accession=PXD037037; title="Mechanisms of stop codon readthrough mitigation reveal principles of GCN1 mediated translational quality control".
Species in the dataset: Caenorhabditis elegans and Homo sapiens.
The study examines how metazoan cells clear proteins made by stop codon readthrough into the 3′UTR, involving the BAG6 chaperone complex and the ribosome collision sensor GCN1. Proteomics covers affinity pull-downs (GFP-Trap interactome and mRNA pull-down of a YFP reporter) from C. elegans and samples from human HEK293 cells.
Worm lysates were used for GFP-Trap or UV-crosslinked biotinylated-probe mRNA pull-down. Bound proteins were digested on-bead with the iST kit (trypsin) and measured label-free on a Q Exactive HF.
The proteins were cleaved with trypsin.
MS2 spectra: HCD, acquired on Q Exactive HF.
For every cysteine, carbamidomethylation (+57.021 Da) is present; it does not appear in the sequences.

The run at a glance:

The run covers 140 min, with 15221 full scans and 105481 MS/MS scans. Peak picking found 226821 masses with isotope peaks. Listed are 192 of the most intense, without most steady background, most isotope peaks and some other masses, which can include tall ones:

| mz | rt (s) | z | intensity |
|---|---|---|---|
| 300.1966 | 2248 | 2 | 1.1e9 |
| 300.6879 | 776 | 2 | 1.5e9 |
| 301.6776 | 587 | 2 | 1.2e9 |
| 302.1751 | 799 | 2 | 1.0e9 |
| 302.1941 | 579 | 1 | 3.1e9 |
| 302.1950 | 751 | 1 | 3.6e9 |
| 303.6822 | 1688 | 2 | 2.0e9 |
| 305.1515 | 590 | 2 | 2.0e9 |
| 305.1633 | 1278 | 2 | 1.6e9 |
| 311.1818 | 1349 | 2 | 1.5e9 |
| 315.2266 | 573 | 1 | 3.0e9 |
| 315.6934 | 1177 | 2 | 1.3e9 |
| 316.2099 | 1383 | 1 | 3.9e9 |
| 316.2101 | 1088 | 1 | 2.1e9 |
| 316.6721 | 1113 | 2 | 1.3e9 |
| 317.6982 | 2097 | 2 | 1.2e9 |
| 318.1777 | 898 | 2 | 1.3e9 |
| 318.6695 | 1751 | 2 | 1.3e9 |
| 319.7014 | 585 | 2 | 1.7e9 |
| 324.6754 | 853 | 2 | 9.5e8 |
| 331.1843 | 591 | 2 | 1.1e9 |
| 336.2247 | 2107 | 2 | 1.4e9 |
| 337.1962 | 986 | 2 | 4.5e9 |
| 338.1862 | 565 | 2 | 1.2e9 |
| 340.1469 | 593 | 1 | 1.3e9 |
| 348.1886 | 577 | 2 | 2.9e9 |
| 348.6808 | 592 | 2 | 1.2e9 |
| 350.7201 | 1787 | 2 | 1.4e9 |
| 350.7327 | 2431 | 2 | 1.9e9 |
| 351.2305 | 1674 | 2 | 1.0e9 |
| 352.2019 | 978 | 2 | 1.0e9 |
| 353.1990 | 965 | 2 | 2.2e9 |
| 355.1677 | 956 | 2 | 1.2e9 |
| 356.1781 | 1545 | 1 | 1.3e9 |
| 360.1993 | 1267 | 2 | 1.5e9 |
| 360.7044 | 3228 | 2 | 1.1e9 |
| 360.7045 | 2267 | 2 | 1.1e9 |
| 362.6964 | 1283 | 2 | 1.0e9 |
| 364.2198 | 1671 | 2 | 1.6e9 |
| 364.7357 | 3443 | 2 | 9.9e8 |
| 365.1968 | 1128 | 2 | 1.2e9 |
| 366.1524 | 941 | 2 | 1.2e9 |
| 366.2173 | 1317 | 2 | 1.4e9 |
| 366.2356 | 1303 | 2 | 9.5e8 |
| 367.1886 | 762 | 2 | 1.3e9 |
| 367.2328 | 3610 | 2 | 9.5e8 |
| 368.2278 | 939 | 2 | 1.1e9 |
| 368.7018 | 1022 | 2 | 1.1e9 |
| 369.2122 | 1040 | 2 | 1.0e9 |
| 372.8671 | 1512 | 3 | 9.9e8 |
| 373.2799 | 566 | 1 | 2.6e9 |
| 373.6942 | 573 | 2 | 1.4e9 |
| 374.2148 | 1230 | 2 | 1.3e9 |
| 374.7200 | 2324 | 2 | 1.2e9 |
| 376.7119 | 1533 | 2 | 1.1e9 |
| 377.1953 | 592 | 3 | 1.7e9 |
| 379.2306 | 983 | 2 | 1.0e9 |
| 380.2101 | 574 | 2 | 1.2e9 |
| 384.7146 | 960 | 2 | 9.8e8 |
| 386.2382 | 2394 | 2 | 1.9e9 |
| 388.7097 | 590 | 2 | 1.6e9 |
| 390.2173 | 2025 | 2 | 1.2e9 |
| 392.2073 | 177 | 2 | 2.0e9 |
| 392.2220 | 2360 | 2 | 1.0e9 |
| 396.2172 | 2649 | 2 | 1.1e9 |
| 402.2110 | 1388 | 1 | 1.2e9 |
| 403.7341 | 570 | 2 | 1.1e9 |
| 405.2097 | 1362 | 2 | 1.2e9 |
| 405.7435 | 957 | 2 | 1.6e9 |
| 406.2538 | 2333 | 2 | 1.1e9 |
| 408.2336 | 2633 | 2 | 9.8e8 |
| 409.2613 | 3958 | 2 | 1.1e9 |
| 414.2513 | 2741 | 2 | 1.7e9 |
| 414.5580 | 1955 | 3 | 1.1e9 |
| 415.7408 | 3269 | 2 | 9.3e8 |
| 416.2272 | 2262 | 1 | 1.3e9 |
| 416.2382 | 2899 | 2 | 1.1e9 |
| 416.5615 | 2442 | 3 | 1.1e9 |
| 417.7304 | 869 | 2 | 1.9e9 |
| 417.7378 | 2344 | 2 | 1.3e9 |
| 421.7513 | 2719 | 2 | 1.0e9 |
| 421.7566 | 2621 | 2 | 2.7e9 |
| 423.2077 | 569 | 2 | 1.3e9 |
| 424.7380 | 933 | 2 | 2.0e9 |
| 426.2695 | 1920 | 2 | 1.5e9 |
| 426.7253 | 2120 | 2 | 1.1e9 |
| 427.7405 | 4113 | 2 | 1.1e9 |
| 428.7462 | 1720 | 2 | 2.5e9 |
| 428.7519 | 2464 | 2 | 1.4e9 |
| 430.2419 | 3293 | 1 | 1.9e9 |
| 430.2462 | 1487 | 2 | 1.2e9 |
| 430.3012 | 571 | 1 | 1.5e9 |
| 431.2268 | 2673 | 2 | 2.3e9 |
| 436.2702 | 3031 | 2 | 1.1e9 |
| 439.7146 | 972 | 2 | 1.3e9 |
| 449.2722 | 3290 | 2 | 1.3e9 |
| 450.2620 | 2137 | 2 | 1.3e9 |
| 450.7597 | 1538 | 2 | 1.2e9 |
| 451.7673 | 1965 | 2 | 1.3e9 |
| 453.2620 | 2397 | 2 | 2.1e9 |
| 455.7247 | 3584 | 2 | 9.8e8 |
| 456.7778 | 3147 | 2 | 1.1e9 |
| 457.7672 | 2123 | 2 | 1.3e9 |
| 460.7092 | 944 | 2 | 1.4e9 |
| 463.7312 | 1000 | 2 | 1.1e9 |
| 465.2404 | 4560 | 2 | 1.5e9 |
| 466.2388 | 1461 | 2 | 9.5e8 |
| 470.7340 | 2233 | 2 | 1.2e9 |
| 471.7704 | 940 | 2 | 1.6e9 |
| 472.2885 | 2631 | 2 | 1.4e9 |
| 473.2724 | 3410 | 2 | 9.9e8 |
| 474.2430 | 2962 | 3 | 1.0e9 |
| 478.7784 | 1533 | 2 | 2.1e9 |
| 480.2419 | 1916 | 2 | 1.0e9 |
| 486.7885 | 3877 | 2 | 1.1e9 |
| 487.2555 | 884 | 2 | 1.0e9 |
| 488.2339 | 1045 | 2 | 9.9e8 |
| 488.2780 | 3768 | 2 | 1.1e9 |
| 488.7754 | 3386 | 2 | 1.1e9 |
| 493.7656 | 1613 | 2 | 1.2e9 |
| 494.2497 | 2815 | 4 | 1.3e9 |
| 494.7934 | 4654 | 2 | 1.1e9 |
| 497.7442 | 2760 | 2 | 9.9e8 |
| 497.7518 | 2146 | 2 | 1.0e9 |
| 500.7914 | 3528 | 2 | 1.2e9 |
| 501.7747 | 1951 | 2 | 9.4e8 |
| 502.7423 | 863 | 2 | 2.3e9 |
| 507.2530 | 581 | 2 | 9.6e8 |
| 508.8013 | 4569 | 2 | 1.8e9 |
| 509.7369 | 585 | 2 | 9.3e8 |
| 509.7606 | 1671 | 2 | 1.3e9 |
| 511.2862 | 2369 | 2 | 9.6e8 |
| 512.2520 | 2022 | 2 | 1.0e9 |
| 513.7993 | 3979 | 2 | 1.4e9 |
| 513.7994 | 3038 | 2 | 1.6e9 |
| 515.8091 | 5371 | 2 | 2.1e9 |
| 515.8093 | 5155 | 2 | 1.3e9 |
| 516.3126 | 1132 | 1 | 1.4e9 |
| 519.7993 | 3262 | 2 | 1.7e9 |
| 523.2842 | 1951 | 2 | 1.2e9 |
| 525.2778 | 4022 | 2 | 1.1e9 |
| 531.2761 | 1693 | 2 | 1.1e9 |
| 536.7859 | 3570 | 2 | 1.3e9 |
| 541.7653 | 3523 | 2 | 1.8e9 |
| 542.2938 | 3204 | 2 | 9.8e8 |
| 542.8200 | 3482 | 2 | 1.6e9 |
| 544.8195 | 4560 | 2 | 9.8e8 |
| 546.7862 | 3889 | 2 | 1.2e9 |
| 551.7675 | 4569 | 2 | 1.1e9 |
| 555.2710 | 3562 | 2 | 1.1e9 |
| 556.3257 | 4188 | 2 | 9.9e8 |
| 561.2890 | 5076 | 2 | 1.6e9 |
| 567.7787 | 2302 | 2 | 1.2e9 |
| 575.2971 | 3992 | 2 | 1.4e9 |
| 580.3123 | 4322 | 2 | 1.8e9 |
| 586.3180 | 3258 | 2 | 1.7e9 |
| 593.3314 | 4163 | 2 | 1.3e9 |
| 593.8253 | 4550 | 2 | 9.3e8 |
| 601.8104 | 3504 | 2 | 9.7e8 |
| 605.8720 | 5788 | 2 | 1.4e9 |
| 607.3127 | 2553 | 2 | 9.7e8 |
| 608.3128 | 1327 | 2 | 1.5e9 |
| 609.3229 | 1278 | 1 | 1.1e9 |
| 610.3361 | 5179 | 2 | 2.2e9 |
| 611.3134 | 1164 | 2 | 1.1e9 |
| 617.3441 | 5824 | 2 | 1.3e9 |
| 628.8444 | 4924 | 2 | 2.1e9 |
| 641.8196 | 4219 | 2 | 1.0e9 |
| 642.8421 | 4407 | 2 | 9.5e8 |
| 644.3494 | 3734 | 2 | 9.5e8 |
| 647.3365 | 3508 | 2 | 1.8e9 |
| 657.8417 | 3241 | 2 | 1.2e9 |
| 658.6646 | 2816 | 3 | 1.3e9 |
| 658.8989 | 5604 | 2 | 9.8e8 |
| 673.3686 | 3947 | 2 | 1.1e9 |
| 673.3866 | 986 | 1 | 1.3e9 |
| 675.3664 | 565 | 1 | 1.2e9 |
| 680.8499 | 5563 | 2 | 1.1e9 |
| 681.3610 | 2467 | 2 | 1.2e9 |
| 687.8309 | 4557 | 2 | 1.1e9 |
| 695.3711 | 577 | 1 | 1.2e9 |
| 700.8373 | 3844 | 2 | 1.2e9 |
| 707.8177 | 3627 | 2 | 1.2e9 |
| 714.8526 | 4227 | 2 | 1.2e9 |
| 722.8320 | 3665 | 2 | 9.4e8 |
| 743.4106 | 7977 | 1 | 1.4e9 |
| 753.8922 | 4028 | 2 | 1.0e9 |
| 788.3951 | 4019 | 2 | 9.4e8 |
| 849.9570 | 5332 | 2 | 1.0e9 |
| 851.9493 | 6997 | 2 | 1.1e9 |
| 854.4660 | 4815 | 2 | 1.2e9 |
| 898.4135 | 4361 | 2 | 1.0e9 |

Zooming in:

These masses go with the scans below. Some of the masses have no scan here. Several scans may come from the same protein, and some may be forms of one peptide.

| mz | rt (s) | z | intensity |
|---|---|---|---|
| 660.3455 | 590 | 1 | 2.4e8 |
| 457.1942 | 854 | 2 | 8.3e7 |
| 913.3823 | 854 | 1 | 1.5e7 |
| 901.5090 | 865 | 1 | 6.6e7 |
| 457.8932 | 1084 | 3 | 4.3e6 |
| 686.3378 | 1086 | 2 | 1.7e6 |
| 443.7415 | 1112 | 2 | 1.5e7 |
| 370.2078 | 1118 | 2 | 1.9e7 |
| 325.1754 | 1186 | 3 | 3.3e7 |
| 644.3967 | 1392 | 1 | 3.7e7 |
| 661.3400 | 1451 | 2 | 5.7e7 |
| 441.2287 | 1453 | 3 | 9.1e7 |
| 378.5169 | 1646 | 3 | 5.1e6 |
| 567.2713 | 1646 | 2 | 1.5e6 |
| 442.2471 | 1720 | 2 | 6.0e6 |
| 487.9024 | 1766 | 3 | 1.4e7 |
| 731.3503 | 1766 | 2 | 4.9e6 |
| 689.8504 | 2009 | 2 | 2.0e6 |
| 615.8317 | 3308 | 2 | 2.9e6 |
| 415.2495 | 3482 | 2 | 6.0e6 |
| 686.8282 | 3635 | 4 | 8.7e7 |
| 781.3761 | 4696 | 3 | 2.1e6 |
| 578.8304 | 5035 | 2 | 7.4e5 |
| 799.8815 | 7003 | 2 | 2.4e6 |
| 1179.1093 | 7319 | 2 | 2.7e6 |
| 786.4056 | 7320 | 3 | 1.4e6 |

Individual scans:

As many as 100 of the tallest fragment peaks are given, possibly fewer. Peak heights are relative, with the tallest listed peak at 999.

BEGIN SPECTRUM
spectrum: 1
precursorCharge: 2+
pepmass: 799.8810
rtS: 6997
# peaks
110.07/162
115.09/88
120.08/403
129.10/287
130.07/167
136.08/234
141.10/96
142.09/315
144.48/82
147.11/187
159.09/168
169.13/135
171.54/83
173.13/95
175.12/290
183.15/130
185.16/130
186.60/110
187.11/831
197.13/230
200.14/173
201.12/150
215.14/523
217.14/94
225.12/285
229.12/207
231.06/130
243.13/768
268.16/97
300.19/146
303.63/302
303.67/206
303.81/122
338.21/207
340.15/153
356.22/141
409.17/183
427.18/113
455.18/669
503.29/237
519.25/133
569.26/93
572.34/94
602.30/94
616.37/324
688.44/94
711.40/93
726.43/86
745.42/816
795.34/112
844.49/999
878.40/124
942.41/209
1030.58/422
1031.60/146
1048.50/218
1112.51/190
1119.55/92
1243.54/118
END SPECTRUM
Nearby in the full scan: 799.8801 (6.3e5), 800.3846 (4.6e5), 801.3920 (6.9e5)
Fragment annotation: 147.11 -> y1 +K; 519.25 -> y4 +GWE; 795.34 -> y6 +EM[+15.9949]; 942.41 -> y7 +F; 1112.51 -> y9 +GI; 1243.54 -> y10 +M; 243.13 -> b2 +EL; 356.22 -> b3 +L; 129.10 -> y1-H2O; 602.30 -> y5-CH4SO; 878.40 -> y7-CH4SO; 225.12 -> b2-H2O; 338.21 -> b3-H2O; 215.14 -> a2; 120.08 -> immonium F; 159.09 -> immonium W
Assignment: ELLMGIFEM[+15.9949]GWEK
Confidence: 0.99
From: Probable ATP-dependent RNA helicase DDX6 (DDX6, P26196, Homo sapiens)

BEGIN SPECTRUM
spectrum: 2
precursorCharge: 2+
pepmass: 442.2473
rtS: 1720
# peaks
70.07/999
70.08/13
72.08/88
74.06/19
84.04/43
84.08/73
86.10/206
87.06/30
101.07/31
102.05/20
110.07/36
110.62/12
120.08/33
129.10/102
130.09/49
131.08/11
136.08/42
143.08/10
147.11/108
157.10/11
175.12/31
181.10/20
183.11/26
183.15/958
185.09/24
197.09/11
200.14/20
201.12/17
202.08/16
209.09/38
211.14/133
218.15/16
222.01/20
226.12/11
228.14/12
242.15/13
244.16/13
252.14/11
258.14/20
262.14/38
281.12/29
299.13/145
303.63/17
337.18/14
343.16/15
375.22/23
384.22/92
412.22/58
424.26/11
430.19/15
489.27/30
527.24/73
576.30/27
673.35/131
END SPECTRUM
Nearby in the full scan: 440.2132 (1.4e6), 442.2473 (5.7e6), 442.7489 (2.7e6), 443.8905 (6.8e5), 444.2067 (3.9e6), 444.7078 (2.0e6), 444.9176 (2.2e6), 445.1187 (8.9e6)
Fragment annotation: 147.11 -> y1 +K; 262.14 -> y2 +D; 375.22 -> y3 +I; 489.27 -> y4 +N; 576.30 -> y5 +S; 673.35 -> y6 +P; 337.18 -> y6++; 211.14 -> b2 +PI; 129.10 -> y1-H2O; 130.09 -> y1-NH3; 183.15 -> a2; 157.10 -> internal PS-CO; 185.09 -> internal PS; 200.14 -> internal NI-CO; 202.08 -> internal SN; 228.14 -> internal NI; 281.12 -> internal PSN-H2O; 299.13 -> internal PSN; 343.16 -> internal NID; 412.22 -> internal IPSN; 430.19 -> internal SNID; 527.24 -> internal PSNID; 70.07 -> immonium P; 84.08 -> immonium K-NH3; 86.10 -> immonium L/I; 87.06 -> immonium N
Assignment: PIPSNIDK
Confidence: 0.99
From: Probable ATP-dependent RNA helicase DDX6 (DDX6, P26196, Homo sapiens)

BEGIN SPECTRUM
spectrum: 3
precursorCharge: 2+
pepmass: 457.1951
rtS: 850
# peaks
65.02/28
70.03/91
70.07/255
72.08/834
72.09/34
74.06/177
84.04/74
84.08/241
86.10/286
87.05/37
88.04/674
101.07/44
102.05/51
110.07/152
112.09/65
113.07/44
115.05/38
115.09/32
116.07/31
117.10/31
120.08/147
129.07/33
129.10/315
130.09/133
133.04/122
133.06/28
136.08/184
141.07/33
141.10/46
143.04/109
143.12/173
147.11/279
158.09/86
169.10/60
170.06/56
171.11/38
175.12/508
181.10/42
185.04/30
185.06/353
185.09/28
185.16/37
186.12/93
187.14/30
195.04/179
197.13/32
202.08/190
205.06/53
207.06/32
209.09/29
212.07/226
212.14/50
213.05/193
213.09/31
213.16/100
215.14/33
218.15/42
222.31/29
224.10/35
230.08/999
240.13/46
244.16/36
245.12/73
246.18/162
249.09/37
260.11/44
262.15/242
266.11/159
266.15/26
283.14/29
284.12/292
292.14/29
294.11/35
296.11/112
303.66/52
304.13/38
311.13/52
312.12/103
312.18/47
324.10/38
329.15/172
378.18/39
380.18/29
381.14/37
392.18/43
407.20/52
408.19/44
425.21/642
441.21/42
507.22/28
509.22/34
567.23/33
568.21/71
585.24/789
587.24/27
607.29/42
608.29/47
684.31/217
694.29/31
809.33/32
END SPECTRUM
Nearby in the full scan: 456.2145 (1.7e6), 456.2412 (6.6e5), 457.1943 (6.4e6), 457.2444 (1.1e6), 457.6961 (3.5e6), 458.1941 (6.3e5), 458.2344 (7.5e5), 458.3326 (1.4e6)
Fragment annotation: 175.12 -> y1 +R; 262.15 -> y2 +S; 425.21 -> y3 +Y; 585.24 -> y4 +C; 684.31 -> y5 +V; 230.08 -> b2 +DN; 329.15 -> b3 +V; 158.09 -> y1-NH3; 245.12 -> y2-NH3; 407.20 -> y3-H2O; 408.19 -> y3-NH3; 567.23 -> y4-H2O; 568.21 -> y4-NH3; 284.12 -> y4-H2O++; 212.07 -> b2-H2O; 213.05 -> b2-NH3; 311.13 -> b3-H2O; 312.12 -> b3-NH3; 88.04 -> a1; 202.08 -> a2; 260.11 -> internal VC; 296.11 -> internal CY-CO; 324.10 -> internal CY; 72.08 -> immonium V; 87.05 -> immonium N; 112.09 -> immonium R-NH3; 133.04 -> immonium C(cam); 136.08 -> immonium Y
Assignment: DNVCYSR
Confidence: 0.99
From: Large ribosomal subunit protein mL66 (MRPS18A, Q9NVS2, Homo sapiens)

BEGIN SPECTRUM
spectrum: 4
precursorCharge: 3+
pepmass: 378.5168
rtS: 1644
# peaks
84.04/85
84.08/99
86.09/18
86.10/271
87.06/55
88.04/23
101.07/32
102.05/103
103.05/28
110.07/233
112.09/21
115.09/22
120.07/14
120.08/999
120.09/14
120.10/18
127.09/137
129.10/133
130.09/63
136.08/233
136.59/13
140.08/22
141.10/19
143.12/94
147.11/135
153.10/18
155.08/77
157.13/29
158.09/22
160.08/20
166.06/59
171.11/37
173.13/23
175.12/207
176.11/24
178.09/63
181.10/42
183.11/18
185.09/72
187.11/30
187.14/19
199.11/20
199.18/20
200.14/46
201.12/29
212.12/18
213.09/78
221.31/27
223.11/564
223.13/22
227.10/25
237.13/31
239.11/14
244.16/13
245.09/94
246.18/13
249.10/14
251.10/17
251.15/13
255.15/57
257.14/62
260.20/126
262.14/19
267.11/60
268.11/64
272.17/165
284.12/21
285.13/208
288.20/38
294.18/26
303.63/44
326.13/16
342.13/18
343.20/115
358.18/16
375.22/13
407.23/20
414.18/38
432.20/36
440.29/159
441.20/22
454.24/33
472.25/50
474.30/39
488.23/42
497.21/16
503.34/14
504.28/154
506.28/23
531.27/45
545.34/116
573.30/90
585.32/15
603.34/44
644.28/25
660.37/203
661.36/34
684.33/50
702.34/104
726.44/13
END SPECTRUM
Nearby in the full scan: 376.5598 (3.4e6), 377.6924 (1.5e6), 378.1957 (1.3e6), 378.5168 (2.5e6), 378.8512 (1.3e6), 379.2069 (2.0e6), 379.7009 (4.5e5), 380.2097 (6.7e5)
Fragment annotation: 175.12 -> y1 +R; 272.17 -> y2 +P; 136.59 -> y2++; 343.20 -> y3 +A; 472.25 -> y4 +E; 573.30 -> y5 +T; 702.34 -> y6 +E; 432.20 -> b3 +FFH; 158.09 -> y1-NH3; 255.15 -> y2-NH3; 454.24 -> y4-H2O; 684.33 -> y6-H2O; 644.28 -> b5-H2O; 414.18 -> internal FHE; 84.04 -> immonium E-H2O; 102.05 -> immonium E; 110.07 -> immonium H; 112.09 -> immonium R-NH3; 120.08 -> immonium F
Assignment: FFHETEAPR
Confidence: 0.90

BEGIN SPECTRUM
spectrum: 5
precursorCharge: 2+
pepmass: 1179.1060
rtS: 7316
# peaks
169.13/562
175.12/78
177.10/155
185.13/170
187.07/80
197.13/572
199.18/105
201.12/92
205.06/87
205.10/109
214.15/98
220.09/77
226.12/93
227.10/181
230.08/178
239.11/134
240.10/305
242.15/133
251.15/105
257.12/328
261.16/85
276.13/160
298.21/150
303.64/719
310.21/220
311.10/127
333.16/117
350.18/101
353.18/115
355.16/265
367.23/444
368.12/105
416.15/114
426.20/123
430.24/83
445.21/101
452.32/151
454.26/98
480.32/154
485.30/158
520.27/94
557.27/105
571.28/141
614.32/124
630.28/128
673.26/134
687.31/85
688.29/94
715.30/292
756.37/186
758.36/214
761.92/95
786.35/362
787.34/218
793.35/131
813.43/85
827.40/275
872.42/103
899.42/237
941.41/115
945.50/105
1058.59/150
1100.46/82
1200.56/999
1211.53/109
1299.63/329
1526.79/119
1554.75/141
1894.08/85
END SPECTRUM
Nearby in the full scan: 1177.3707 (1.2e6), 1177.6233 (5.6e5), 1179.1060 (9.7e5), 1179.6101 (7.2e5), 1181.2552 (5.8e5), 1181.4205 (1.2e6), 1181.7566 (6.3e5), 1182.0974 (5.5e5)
Fragment annotation: 261.16 -> y2 +NK; 571.28 -> y4 +YF; 756.37 -> y6 +GQ; 827.40 -> y7 +A; 1200.56 -> y10 +PFE; 1299.63 -> y11 +V; 1526.79 -> y13 +NI; 197.13 -> b2 +PV; 310.21 -> b3 +I; 367.23 -> b4 +G; 480.32 -> b5 +I; 945.50 -> b9; 1058.59 -> b10 +I; 169.13 -> a2; 452.32 -> a5; 257.12 -> internal AGQ; 445.21 -> internal PFEA
Assignment: PVIGISTYNIVPFEAGQYFNK
Confidence: 0.99
From: Cytochrome c oxidase assembly protein COX11, mitochondrial (COX11, Q9Y6N1, Homo sapiens)

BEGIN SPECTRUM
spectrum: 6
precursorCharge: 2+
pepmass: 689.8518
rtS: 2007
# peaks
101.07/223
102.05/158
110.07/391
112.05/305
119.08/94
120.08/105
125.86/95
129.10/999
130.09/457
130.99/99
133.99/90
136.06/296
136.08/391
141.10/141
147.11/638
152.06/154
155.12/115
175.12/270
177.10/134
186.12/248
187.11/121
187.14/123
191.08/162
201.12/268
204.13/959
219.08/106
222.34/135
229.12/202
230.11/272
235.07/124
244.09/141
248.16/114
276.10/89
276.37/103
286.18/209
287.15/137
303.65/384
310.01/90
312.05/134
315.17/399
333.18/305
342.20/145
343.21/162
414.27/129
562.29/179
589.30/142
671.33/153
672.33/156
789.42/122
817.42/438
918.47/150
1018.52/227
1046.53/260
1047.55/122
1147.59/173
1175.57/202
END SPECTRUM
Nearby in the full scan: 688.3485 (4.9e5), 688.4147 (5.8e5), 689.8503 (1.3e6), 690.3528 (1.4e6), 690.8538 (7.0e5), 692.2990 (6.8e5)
Fragment annotation: 147.11 -> y1 +K; 204.13 -> y2 +G; 333.18 -> y3 +E; 562.29 -> y5 +TQ; 1018.52 -> y9; 589.30 -> b5; 817.42 -> b7 +VE; 918.47 -> b8 +T; 1046.53 -> b9 +Q; 1175.57 -> b10 +E; 129.10 -> y1-H2O; 130.09 -> y1-NH3; 186.12 -> y2-H2O; 187.11 -> y2-NH3; 315.17 -> y3-H2O; 177.10 -> a2; 101.07 -> immonium Q; 102.05 -> immonium E; 120.08 -> immonium F
Assignment: GFREVVETQEGK
Confidence: 0.99
From: Large ribosomal subunit protein mL66 (MRPS18A, Q9NVS2, Homo sapiens)

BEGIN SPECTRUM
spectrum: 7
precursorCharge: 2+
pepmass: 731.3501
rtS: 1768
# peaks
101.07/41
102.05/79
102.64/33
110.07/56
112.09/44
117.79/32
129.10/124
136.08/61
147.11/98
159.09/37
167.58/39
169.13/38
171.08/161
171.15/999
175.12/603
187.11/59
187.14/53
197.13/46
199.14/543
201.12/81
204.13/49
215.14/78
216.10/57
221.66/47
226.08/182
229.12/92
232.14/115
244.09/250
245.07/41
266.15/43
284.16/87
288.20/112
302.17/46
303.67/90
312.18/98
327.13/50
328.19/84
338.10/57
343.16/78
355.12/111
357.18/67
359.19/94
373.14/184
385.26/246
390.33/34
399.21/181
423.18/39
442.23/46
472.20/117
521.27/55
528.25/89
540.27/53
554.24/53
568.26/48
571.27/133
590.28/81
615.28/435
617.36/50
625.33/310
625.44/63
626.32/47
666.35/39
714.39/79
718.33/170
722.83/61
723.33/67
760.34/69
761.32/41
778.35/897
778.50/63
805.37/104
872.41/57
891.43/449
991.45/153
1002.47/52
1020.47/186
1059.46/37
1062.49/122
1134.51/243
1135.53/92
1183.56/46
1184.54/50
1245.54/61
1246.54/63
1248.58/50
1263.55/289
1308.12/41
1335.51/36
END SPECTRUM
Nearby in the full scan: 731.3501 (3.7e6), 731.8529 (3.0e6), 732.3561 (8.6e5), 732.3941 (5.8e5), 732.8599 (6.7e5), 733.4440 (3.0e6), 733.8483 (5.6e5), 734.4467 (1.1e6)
Fragment annotation: 175.12 -> y1 +R; 312.18 -> y2 +H; 399.21 -> y3 +S; 528.25 -> y4 +E; 615.28 -> y5 +S; 778.35 -> y6 +Y; 891.43 -> y7 +I; 1020.47 -> y8 +E; 1134.51 -> y9 +N; 1263.55 -> y10 +E; 199.14 -> b2 +VV; 328.19 -> b3 +E; 442.23 -> b4 +N; 571.27 -> b5 +E; 760.34 -> y6-H2O; 761.32 -> y6-NH3; 1245.54 -> y10-H2O; 1246.54 -> y10-NH3; 554.24 -> b5-NH3; 666.35 -> b6-H2O; 171.15 -> a2; 201.12 -> internal VE-CO; 216.10 -> internal EN-CO; 226.08 -> internal EN-H2O; 229.12 -> internal VE; 244.09 -> internal EN; 343.16 -> internal VEN; 355.12 -> internal ENE-H2O; 357.18 -> internal NEI; 373.14 -> internal ENE; 472.20 -> internal VENE; 102.05 -> immonium E; 110.07 -> immonium H; 112.09 -> immonium R-NH3; 136.08 -> immonium Y
Assignment: VVENEIYSESHR
Confidence: 0.99
From: RCC1-like G exchanging factor-like protein (RCC1L, Q96I51, Homo sapiens)

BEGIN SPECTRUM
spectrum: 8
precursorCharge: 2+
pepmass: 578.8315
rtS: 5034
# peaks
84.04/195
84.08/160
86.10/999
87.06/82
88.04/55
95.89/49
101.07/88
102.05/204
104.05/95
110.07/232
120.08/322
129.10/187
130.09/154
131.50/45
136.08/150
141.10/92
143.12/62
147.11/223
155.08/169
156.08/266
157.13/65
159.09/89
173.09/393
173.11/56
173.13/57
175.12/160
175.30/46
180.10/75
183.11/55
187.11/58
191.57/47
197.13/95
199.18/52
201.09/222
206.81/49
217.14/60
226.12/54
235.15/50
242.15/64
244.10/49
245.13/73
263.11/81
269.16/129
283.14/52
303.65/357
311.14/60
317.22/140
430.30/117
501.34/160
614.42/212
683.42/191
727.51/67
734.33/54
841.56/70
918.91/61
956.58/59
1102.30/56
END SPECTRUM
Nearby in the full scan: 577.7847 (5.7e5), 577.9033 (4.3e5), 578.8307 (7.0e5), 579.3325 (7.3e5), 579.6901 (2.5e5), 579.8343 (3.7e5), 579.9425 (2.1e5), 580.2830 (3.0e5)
Fragment annotation: 147.11 -> y1 +K; 317.22 -> y3 +GL; 430.30 -> y4 +L; 501.34 -> y5 +A; 614.42 -> y6 +L; 727.51 -> y7 +L; 956.58 -> y9 +DN; 201.09 -> b2 +AE; 129.10 -> y1-H2O; 130.09 -> y1-NH3; 173.09 -> a2; 242.15 -> internal ALG; 84.04 -> immonium E-H2O; 84.08 -> immonium K-NH3; 86.10 -> immonium L/I; 87.06 -> immonium N; 88.04 -> immonium D; 102.05 -> immonium E
Assignment: AEDNLLALGLK
Confidence: 0.99
From: GON-4-like protein (GON4L, Q3T8J9, Homo sapiens) (or a close relative)

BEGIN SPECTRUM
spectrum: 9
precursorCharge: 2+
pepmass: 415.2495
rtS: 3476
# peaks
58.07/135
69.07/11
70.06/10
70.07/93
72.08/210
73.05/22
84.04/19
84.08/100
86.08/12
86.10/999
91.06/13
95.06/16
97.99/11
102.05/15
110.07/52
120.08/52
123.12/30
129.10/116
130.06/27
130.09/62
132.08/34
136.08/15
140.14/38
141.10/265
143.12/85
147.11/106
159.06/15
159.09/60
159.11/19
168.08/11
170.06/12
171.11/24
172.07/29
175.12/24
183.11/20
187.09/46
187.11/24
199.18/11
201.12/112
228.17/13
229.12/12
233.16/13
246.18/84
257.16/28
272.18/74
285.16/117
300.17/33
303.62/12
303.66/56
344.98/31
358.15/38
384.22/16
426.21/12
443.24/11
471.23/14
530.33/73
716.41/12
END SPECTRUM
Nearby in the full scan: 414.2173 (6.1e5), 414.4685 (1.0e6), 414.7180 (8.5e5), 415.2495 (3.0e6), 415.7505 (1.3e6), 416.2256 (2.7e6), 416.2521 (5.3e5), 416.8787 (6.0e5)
Fragment annotation: 147.11 -> y1 +K; 246.18 -> y2 +V; 530.33 -> y5 +NGL; 716.41 -> y6 +W; 300.17 -> b2 +LW; 471.23 -> b4 +NG; 129.10 -> y1-H2O; 130.09 -> y1-NH3; 228.17 -> y2-H2O; 272.18 -> a2; 443.24 -> a4; 143.12 -> internal GL-CO; 171.11 -> internal GL; 172.07 -> internal NG; 285.16 -> internal NGL; 358.15 -> internal WNG; 384.22 -> internal NGLV; 72.08 -> immonium V; 84.08 -> immonium K-NH3; 86.10 -> immonium L/I; 159.09 -> immonium W
Assignment: LWNGLVK
Confidence: 0.95
From: N-acetylgalactosaminyltransferase 7 (GALNT7, Q86SF2, Homo sapiens)

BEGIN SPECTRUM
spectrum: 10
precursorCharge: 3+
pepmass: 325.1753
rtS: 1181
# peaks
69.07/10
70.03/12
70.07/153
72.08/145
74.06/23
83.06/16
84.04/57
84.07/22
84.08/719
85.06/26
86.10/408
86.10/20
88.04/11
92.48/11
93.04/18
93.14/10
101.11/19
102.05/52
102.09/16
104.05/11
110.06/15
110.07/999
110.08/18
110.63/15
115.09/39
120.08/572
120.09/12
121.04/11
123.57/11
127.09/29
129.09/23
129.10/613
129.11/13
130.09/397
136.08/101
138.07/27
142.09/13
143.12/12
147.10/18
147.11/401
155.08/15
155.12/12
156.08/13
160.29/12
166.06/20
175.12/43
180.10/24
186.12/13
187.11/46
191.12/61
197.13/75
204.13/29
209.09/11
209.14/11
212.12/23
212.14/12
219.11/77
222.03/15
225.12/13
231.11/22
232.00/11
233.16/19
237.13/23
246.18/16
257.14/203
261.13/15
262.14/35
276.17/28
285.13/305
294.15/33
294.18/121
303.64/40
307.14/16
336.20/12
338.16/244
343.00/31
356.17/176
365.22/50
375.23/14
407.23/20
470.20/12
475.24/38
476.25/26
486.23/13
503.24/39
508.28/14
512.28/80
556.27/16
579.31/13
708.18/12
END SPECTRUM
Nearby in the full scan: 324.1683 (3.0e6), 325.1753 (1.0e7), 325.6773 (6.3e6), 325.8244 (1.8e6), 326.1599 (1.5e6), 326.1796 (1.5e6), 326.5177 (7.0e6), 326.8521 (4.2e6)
Fragment annotation: 147.11 -> y1 +K; 74.06 -> y1++; 294.18 -> y2 +F; 276.17 -> b2 +KF; 129.10 -> y1-H2O; 130.09 -> y1-NH3; 101.11 -> a1; 84.04 -> immonium E-H2O; 84.08 -> immonium K-NH3; 102.05 -> immonium E; 120.08 -> immonium F
Assignment: KFFQEFK
Confidence: 0.75
Alternatives: something else 0.25
From: UBX domain-containing protein 6 (UBXN6, Q9BZV1, Homo sapiens), if the peptide is right

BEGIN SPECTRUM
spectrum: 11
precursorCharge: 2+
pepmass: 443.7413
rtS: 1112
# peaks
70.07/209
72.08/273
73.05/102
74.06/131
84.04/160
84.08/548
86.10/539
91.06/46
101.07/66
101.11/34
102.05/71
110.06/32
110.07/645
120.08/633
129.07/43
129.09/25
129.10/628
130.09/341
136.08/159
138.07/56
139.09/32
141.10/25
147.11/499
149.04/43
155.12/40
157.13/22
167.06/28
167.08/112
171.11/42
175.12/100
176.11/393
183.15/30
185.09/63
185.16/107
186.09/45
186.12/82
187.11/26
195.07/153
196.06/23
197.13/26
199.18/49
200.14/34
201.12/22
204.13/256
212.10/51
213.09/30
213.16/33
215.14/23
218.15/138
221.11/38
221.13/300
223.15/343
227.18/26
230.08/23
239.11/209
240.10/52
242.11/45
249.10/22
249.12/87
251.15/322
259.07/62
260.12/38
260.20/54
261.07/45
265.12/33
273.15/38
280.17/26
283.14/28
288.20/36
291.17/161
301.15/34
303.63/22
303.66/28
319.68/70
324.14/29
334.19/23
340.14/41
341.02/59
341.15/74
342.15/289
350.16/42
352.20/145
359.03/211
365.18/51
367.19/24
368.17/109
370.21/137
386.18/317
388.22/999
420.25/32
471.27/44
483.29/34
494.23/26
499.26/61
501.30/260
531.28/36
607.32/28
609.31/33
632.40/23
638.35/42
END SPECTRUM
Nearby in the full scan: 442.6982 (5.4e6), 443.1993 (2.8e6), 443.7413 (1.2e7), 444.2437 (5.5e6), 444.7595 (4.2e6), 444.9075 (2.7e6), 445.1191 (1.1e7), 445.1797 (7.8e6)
Fragment annotation: 147.11 -> y1 +K; 204.13 -> y2 +G; 291.17 -> y3 +S; 388.22 -> y4 +P; 501.30 -> y5 +I; 638.35 -> y6 +H; 319.68 -> y6++; 370.21 -> y7++ +T; 249.12 -> b2 +FT; 386.18 -> b3 +H; 499.26 -> b4 +I; 129.10 -> y1-H2O; 130.09 -> y1-NH3; 186.12 -> y2-H2O; 187.11 -> y2-NH3; 273.15 -> y3-H2O; 483.29 -> y5-H2O; 368.17 -> b3-H2O; 221.13 -> a2; 471.27 -> a4; 167.08 -> internal PS-H2O; 185.09 -> internal PS; 223.15 -> internal HI-CO; 239.11 -> internal TH; 242.11 -> internal PSG; 251.15 -> internal HI; 334.19 -> internal THI-H2O; 352.20 -> internal THI; 70.07 -> immonium P; 74.06 -> immonium T; 84.08 -> immonium K-NH3; 86.10 -> immonium L/I; 101.11 -> immonium K; 110.07 -> immonium H; 120.08 -> immonium F
Assignment: FTHIPSGK
Confidence: 0.99
From: N-acetylgalactosaminyltransferase 7 (GALNT7, Q86SF2, Homo sapiens)

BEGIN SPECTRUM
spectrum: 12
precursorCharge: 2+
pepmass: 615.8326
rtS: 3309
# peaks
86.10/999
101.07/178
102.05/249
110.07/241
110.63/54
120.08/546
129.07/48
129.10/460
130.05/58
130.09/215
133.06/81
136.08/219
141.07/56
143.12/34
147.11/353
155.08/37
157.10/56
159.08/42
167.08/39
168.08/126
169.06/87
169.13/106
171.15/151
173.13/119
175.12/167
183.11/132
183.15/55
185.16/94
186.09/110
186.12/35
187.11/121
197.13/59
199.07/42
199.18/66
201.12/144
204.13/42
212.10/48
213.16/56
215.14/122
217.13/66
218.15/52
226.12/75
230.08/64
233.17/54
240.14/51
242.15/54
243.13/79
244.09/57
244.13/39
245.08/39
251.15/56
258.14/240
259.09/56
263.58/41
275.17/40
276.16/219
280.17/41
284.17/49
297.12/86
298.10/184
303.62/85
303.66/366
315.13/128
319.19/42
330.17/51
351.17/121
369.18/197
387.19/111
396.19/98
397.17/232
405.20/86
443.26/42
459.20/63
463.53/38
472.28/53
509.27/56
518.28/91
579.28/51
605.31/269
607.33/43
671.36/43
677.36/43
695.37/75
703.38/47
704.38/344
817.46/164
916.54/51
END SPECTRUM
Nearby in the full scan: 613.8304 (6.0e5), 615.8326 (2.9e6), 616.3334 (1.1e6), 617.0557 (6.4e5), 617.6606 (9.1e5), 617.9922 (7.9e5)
Fragment annotation: 147.11 -> y1 +K; 276.16 -> y2 +E; 405.20 -> y3 +E; 518.28 -> y4 +I; 605.31 -> y5 +S; 704.38 -> y6 +V; 817.46 -> y7 +I; 916.54 -> y8 +V; 186.09 -> b2 +QG; 315.13 -> b3 +E; 129.10 -> y1-H2O; 130.09 -> y1-NH3; 258.14 -> y2-H2O; 387.19 -> y3-H2O; 168.08 -> b2-H2O; 169.06 -> b2-NH3; 297.12 -> b3-H2O; 298.10 -> b3-NH3; 396.19 -> b4-H2O; 397.17 -> b4-NH3; 509.27 -> b5-H2O; 695.37 -> b7-H2O; 101.07 -> a1; 173.13 -> internal SI-CO; 183.11 -> internal SI-H2O; 185.16 -> internal VI-CO; 187.11 -> internal VS; 201.12 -> internal SI; 213.16 -> internal VI; 215.14 -> internal IE-CO; 243.13 -> internal IE; 259.09 -> internal EE; 330.17 -> internal SIE; 459.20 -> internal SIEE; 86.10 -> immonium L/I; 102.05 -> immonium E
Assignment: QGEVIVSIEEK
Confidence: 0.99
From: Nuclear autoantigenic sperm protein (NASP, P49321, Homo sapiens)

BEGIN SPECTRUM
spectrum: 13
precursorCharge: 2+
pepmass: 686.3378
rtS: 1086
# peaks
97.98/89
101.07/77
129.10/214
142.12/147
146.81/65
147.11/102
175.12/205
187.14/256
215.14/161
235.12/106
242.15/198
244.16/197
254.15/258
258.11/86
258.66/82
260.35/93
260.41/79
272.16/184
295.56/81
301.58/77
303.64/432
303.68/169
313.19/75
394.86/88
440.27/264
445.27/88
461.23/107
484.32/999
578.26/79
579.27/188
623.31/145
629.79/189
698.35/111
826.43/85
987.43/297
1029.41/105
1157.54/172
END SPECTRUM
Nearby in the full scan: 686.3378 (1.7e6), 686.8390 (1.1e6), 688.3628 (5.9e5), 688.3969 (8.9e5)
Fragment annotation: 147.11 -> y1 +K; 440.27 -> y3 +HR; 987.43 -> y7; 1157.54 -> y9 +GL; 579.27 -> y9++; 629.79 -> y10++ +T; 215.14 -> b2 +IT; 272.16 -> b3 +G; 129.10 -> y1-H2O; 254.15 -> b3-H2O; 187.14 -> a2; 244.16 -> a3
Assignment: ITGLCQ[+0.9840]EEHRK
Confidence: 0.98
From: Large ribosomal subunit protein mL66 (MRPS18A, Q9NVS2, Homo sapiens)

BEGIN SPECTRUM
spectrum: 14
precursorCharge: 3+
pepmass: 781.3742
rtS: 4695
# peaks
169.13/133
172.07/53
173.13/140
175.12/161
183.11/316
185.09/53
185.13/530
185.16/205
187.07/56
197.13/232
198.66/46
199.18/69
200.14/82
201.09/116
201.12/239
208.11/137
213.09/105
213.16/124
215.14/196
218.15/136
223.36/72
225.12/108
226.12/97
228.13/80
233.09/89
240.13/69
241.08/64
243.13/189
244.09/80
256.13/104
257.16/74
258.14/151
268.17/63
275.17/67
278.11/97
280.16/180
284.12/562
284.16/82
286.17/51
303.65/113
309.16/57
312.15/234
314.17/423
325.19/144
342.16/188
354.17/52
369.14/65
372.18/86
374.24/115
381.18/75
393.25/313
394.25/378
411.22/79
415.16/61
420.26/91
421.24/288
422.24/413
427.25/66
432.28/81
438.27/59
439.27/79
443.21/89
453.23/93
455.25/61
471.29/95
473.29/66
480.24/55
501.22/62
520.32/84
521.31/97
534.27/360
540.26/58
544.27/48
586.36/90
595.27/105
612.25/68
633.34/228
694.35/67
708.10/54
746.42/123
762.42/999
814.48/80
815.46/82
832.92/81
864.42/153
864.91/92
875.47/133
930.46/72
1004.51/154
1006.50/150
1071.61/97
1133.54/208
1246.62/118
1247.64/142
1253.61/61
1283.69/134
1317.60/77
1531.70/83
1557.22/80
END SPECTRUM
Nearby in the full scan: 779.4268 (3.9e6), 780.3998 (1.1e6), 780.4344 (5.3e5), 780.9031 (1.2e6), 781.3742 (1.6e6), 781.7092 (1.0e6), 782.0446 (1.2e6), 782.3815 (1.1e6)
Fragment annotation: 218.15 -> y2 +AK; 432.28 -> y4 +TL; 815.46 -> y7 +HM[+15.9949]V; 930.46 -> y8 +D; 1317.60 -> y12; 1531.70 -> y14 +DV; 864.42 -> y16++ +PV; 201.12 -> b2 +VT; 200.14 -> y2-H2O; 183.11 -> b2-H2O; 173.13 -> a2
Assignment: VTMPGEPVDVACGVDHM[+15.9949]VTLAK
Confidence: 0.90
From: RCC1-like G exchanging factor-like protein (RCC1L, Q96I51, Homo sapiens)

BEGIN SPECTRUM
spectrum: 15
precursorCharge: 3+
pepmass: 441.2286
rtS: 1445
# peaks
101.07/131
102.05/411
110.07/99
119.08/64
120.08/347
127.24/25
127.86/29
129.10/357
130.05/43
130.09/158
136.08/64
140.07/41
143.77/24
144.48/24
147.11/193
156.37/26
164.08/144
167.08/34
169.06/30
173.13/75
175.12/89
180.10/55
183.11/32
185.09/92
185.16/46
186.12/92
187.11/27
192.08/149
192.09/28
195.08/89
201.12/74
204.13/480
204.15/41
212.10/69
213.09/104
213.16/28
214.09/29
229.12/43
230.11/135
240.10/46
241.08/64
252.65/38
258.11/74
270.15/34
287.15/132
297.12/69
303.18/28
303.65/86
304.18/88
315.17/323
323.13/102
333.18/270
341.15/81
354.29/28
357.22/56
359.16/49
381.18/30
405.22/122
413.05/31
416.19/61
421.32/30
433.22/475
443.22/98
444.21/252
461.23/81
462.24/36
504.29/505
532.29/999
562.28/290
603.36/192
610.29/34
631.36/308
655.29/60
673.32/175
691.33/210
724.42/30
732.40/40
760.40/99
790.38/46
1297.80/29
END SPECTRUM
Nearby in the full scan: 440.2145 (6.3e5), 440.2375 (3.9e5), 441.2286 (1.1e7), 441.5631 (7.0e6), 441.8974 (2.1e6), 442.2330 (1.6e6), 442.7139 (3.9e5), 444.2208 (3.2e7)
Compared with scan 6, this peptide measures about 57.03 Da lighter. Recurring here: that scan's y1, y2, y3 and y5. Shifted by that mass: that scan's b5 to 532.29 (b4 here), b7 to 760.40 (b6 here).
Fragment annotation: 147.11 -> y1 +K; 204.13 -> y2 +G; 333.18 -> y3 +E; 461.23 -> y4 +Q; 562.28 -> y5 +T; 691.33 -> y6 +E; 304.18 -> b2 +FR; 433.22 -> b3 +E; 532.29 -> b4 +V; 631.36 -> b5 +V; 760.40 -> b6 +E; 129.10 -> y1-H2O; 130.09 -> y1-NH3; 186.12 -> y2-H2O; 187.11 -> y2-NH3; 315.17 -> y3-H2O; 443.22 -> y4-H2O; 444.21 -> y4-NH3; 673.32 -> y6-H2O; 287.15 -> b2-NH3; 416.19 -> b3-NH3; 405.22 -> a3; 504.29 -> a4; 603.36 -> a5; 732.40 -> a6; 201.12 -> internal EV-CO; 212.10 -> internal TQ-H2O; 229.12 -> internal EV; 230.11 -> internal TQ; 240.10 -> internal QE-H2O; 258.11 -> internal QE; 341.15 -> internal ETQ-H2O; 359.16 -> internal ETQ; 101.07 -> immonium Q; 102.05 -> immonium E; 120.08 -> immonium F
Assignment: FREVVETQEGK
Confidence: 0.99
From: Large ribosomal subunit protein mL66 (MRPS18A, Q9NVS2, Homo sapiens)

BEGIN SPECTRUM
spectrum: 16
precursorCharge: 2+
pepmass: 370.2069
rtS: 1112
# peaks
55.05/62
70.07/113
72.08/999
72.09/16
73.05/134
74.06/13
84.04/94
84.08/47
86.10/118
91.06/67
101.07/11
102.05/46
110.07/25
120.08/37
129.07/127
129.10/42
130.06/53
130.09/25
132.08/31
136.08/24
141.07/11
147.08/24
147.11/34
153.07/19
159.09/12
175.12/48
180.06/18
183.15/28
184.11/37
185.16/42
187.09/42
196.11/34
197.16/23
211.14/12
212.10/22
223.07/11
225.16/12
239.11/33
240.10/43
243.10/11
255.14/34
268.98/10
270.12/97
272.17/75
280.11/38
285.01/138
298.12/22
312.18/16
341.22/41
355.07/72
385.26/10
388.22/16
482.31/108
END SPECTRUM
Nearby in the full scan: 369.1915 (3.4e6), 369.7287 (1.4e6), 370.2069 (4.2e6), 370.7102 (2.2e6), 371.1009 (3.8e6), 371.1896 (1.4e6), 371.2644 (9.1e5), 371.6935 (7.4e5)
Fragment annotation: 147.11 -> y1 +K; 388.22 -> y4 +PSG; 239.11 -> b2 +TH; 129.10 -> y1-H2O; 130.09 -> y1-NH3; 74.06 -> a1; 70.07 -> immonium P; 84.08 -> immonium K-NH3; 86.10 -> immonium L/I; 110.07 -> immonium H
Assignment: THIPSGK
Confidence: 0.20
Alternatives: DAAPLPR 0.10; something else 0.70
The fragments do not clearly separate these candidates.
From: N-acetylgalactosaminyltransferase 7 (GALNT7, Q86SF2, Homo sapiens), if the peptide is right

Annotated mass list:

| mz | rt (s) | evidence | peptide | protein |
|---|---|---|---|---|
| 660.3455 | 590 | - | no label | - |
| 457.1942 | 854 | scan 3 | DNVCYSR | MRPS18A |
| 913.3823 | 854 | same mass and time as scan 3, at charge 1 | DNVCYSR | MRPS18A |
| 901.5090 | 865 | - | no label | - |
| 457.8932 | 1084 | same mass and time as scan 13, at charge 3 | ITGLCQ[+0.9840]EEHRK | MRPS18A |
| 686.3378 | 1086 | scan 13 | ITGLCQ[+0.9840]EEHRK | MRPS18A |
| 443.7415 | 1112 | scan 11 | FTHIPSGK | GALNT7 |
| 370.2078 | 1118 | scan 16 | THIPSGK (only a guess) | GALNT7, if the peptide is right |
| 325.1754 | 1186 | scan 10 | KFFQEFK (uncertain) | UBXN6, if the peptide is right |
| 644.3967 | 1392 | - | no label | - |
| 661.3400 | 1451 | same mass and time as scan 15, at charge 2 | FREVVETQEGK | MRPS18A |
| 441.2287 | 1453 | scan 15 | FREVVETQEGK | MRPS18A |
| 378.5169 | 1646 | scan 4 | FFHETEAPR | - |
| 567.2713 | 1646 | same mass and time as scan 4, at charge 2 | FFHETEAPR | - |
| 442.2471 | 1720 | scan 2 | PIPSNIDK | DDX6 |
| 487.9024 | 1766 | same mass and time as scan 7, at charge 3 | VVENEIYSESHR | RCC1L |
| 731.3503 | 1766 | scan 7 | VVENEIYSESHR | RCC1L |
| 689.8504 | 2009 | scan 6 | GFREVVETQEGK | MRPS18A |
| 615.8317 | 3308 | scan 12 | QGEVIVSIEEK | NASP |
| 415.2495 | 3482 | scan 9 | LWNGLVK | GALNT7 |
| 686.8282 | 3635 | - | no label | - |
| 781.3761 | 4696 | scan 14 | VTMPGEPVDVACGVDHM[+15.9949]VTLAK | RCC1L |
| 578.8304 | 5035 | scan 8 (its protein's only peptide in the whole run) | AEDNLLALGLK | GON4L (or a close relative) (rests on one peptide) |
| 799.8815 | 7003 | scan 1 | ELLMGIFEM[+15.9949]GWEK | DDX6 |
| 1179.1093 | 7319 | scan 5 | PVIGISTYNIVPFEAGQYFNK | COX11 |
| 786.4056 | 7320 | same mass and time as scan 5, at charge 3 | PVIGISTYNIVPFEAGQYFNK | COX11 |

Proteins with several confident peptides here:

- Scans 1 and 2: 2 peptides of Probable ATP-dependent RNA helicase DDX6 (DDX6, P26196, Homo sapiens). These scans cover residues 106-118 and 459-466 of its 483 residues.
- Scans 3, 6, 13 and 15: 4 peptides of Large ribosomal subunit protein mL66 (MRPS18A, Q9NVS2, Homo sapiens). These scans cover residues 34-45, 104-114 and 183-189 of its 196 residues.
- Scans 7 and 14: 2 peptides of RCC1-like G exchanging factor-like protein (RCC1L, Q96I51, Homo sapiens). These scans cover residues 210-221 and 440-461 of its 464 residues.
- Scans 9 and 11: 2 peptides of N-acetylgalactosaminyltransferase 7 (GALNT7, Q86SF2, Homo sapiens). These scans cover residues 264-270 and 617-624 of its 657 residues. Scan 16 may belong here too.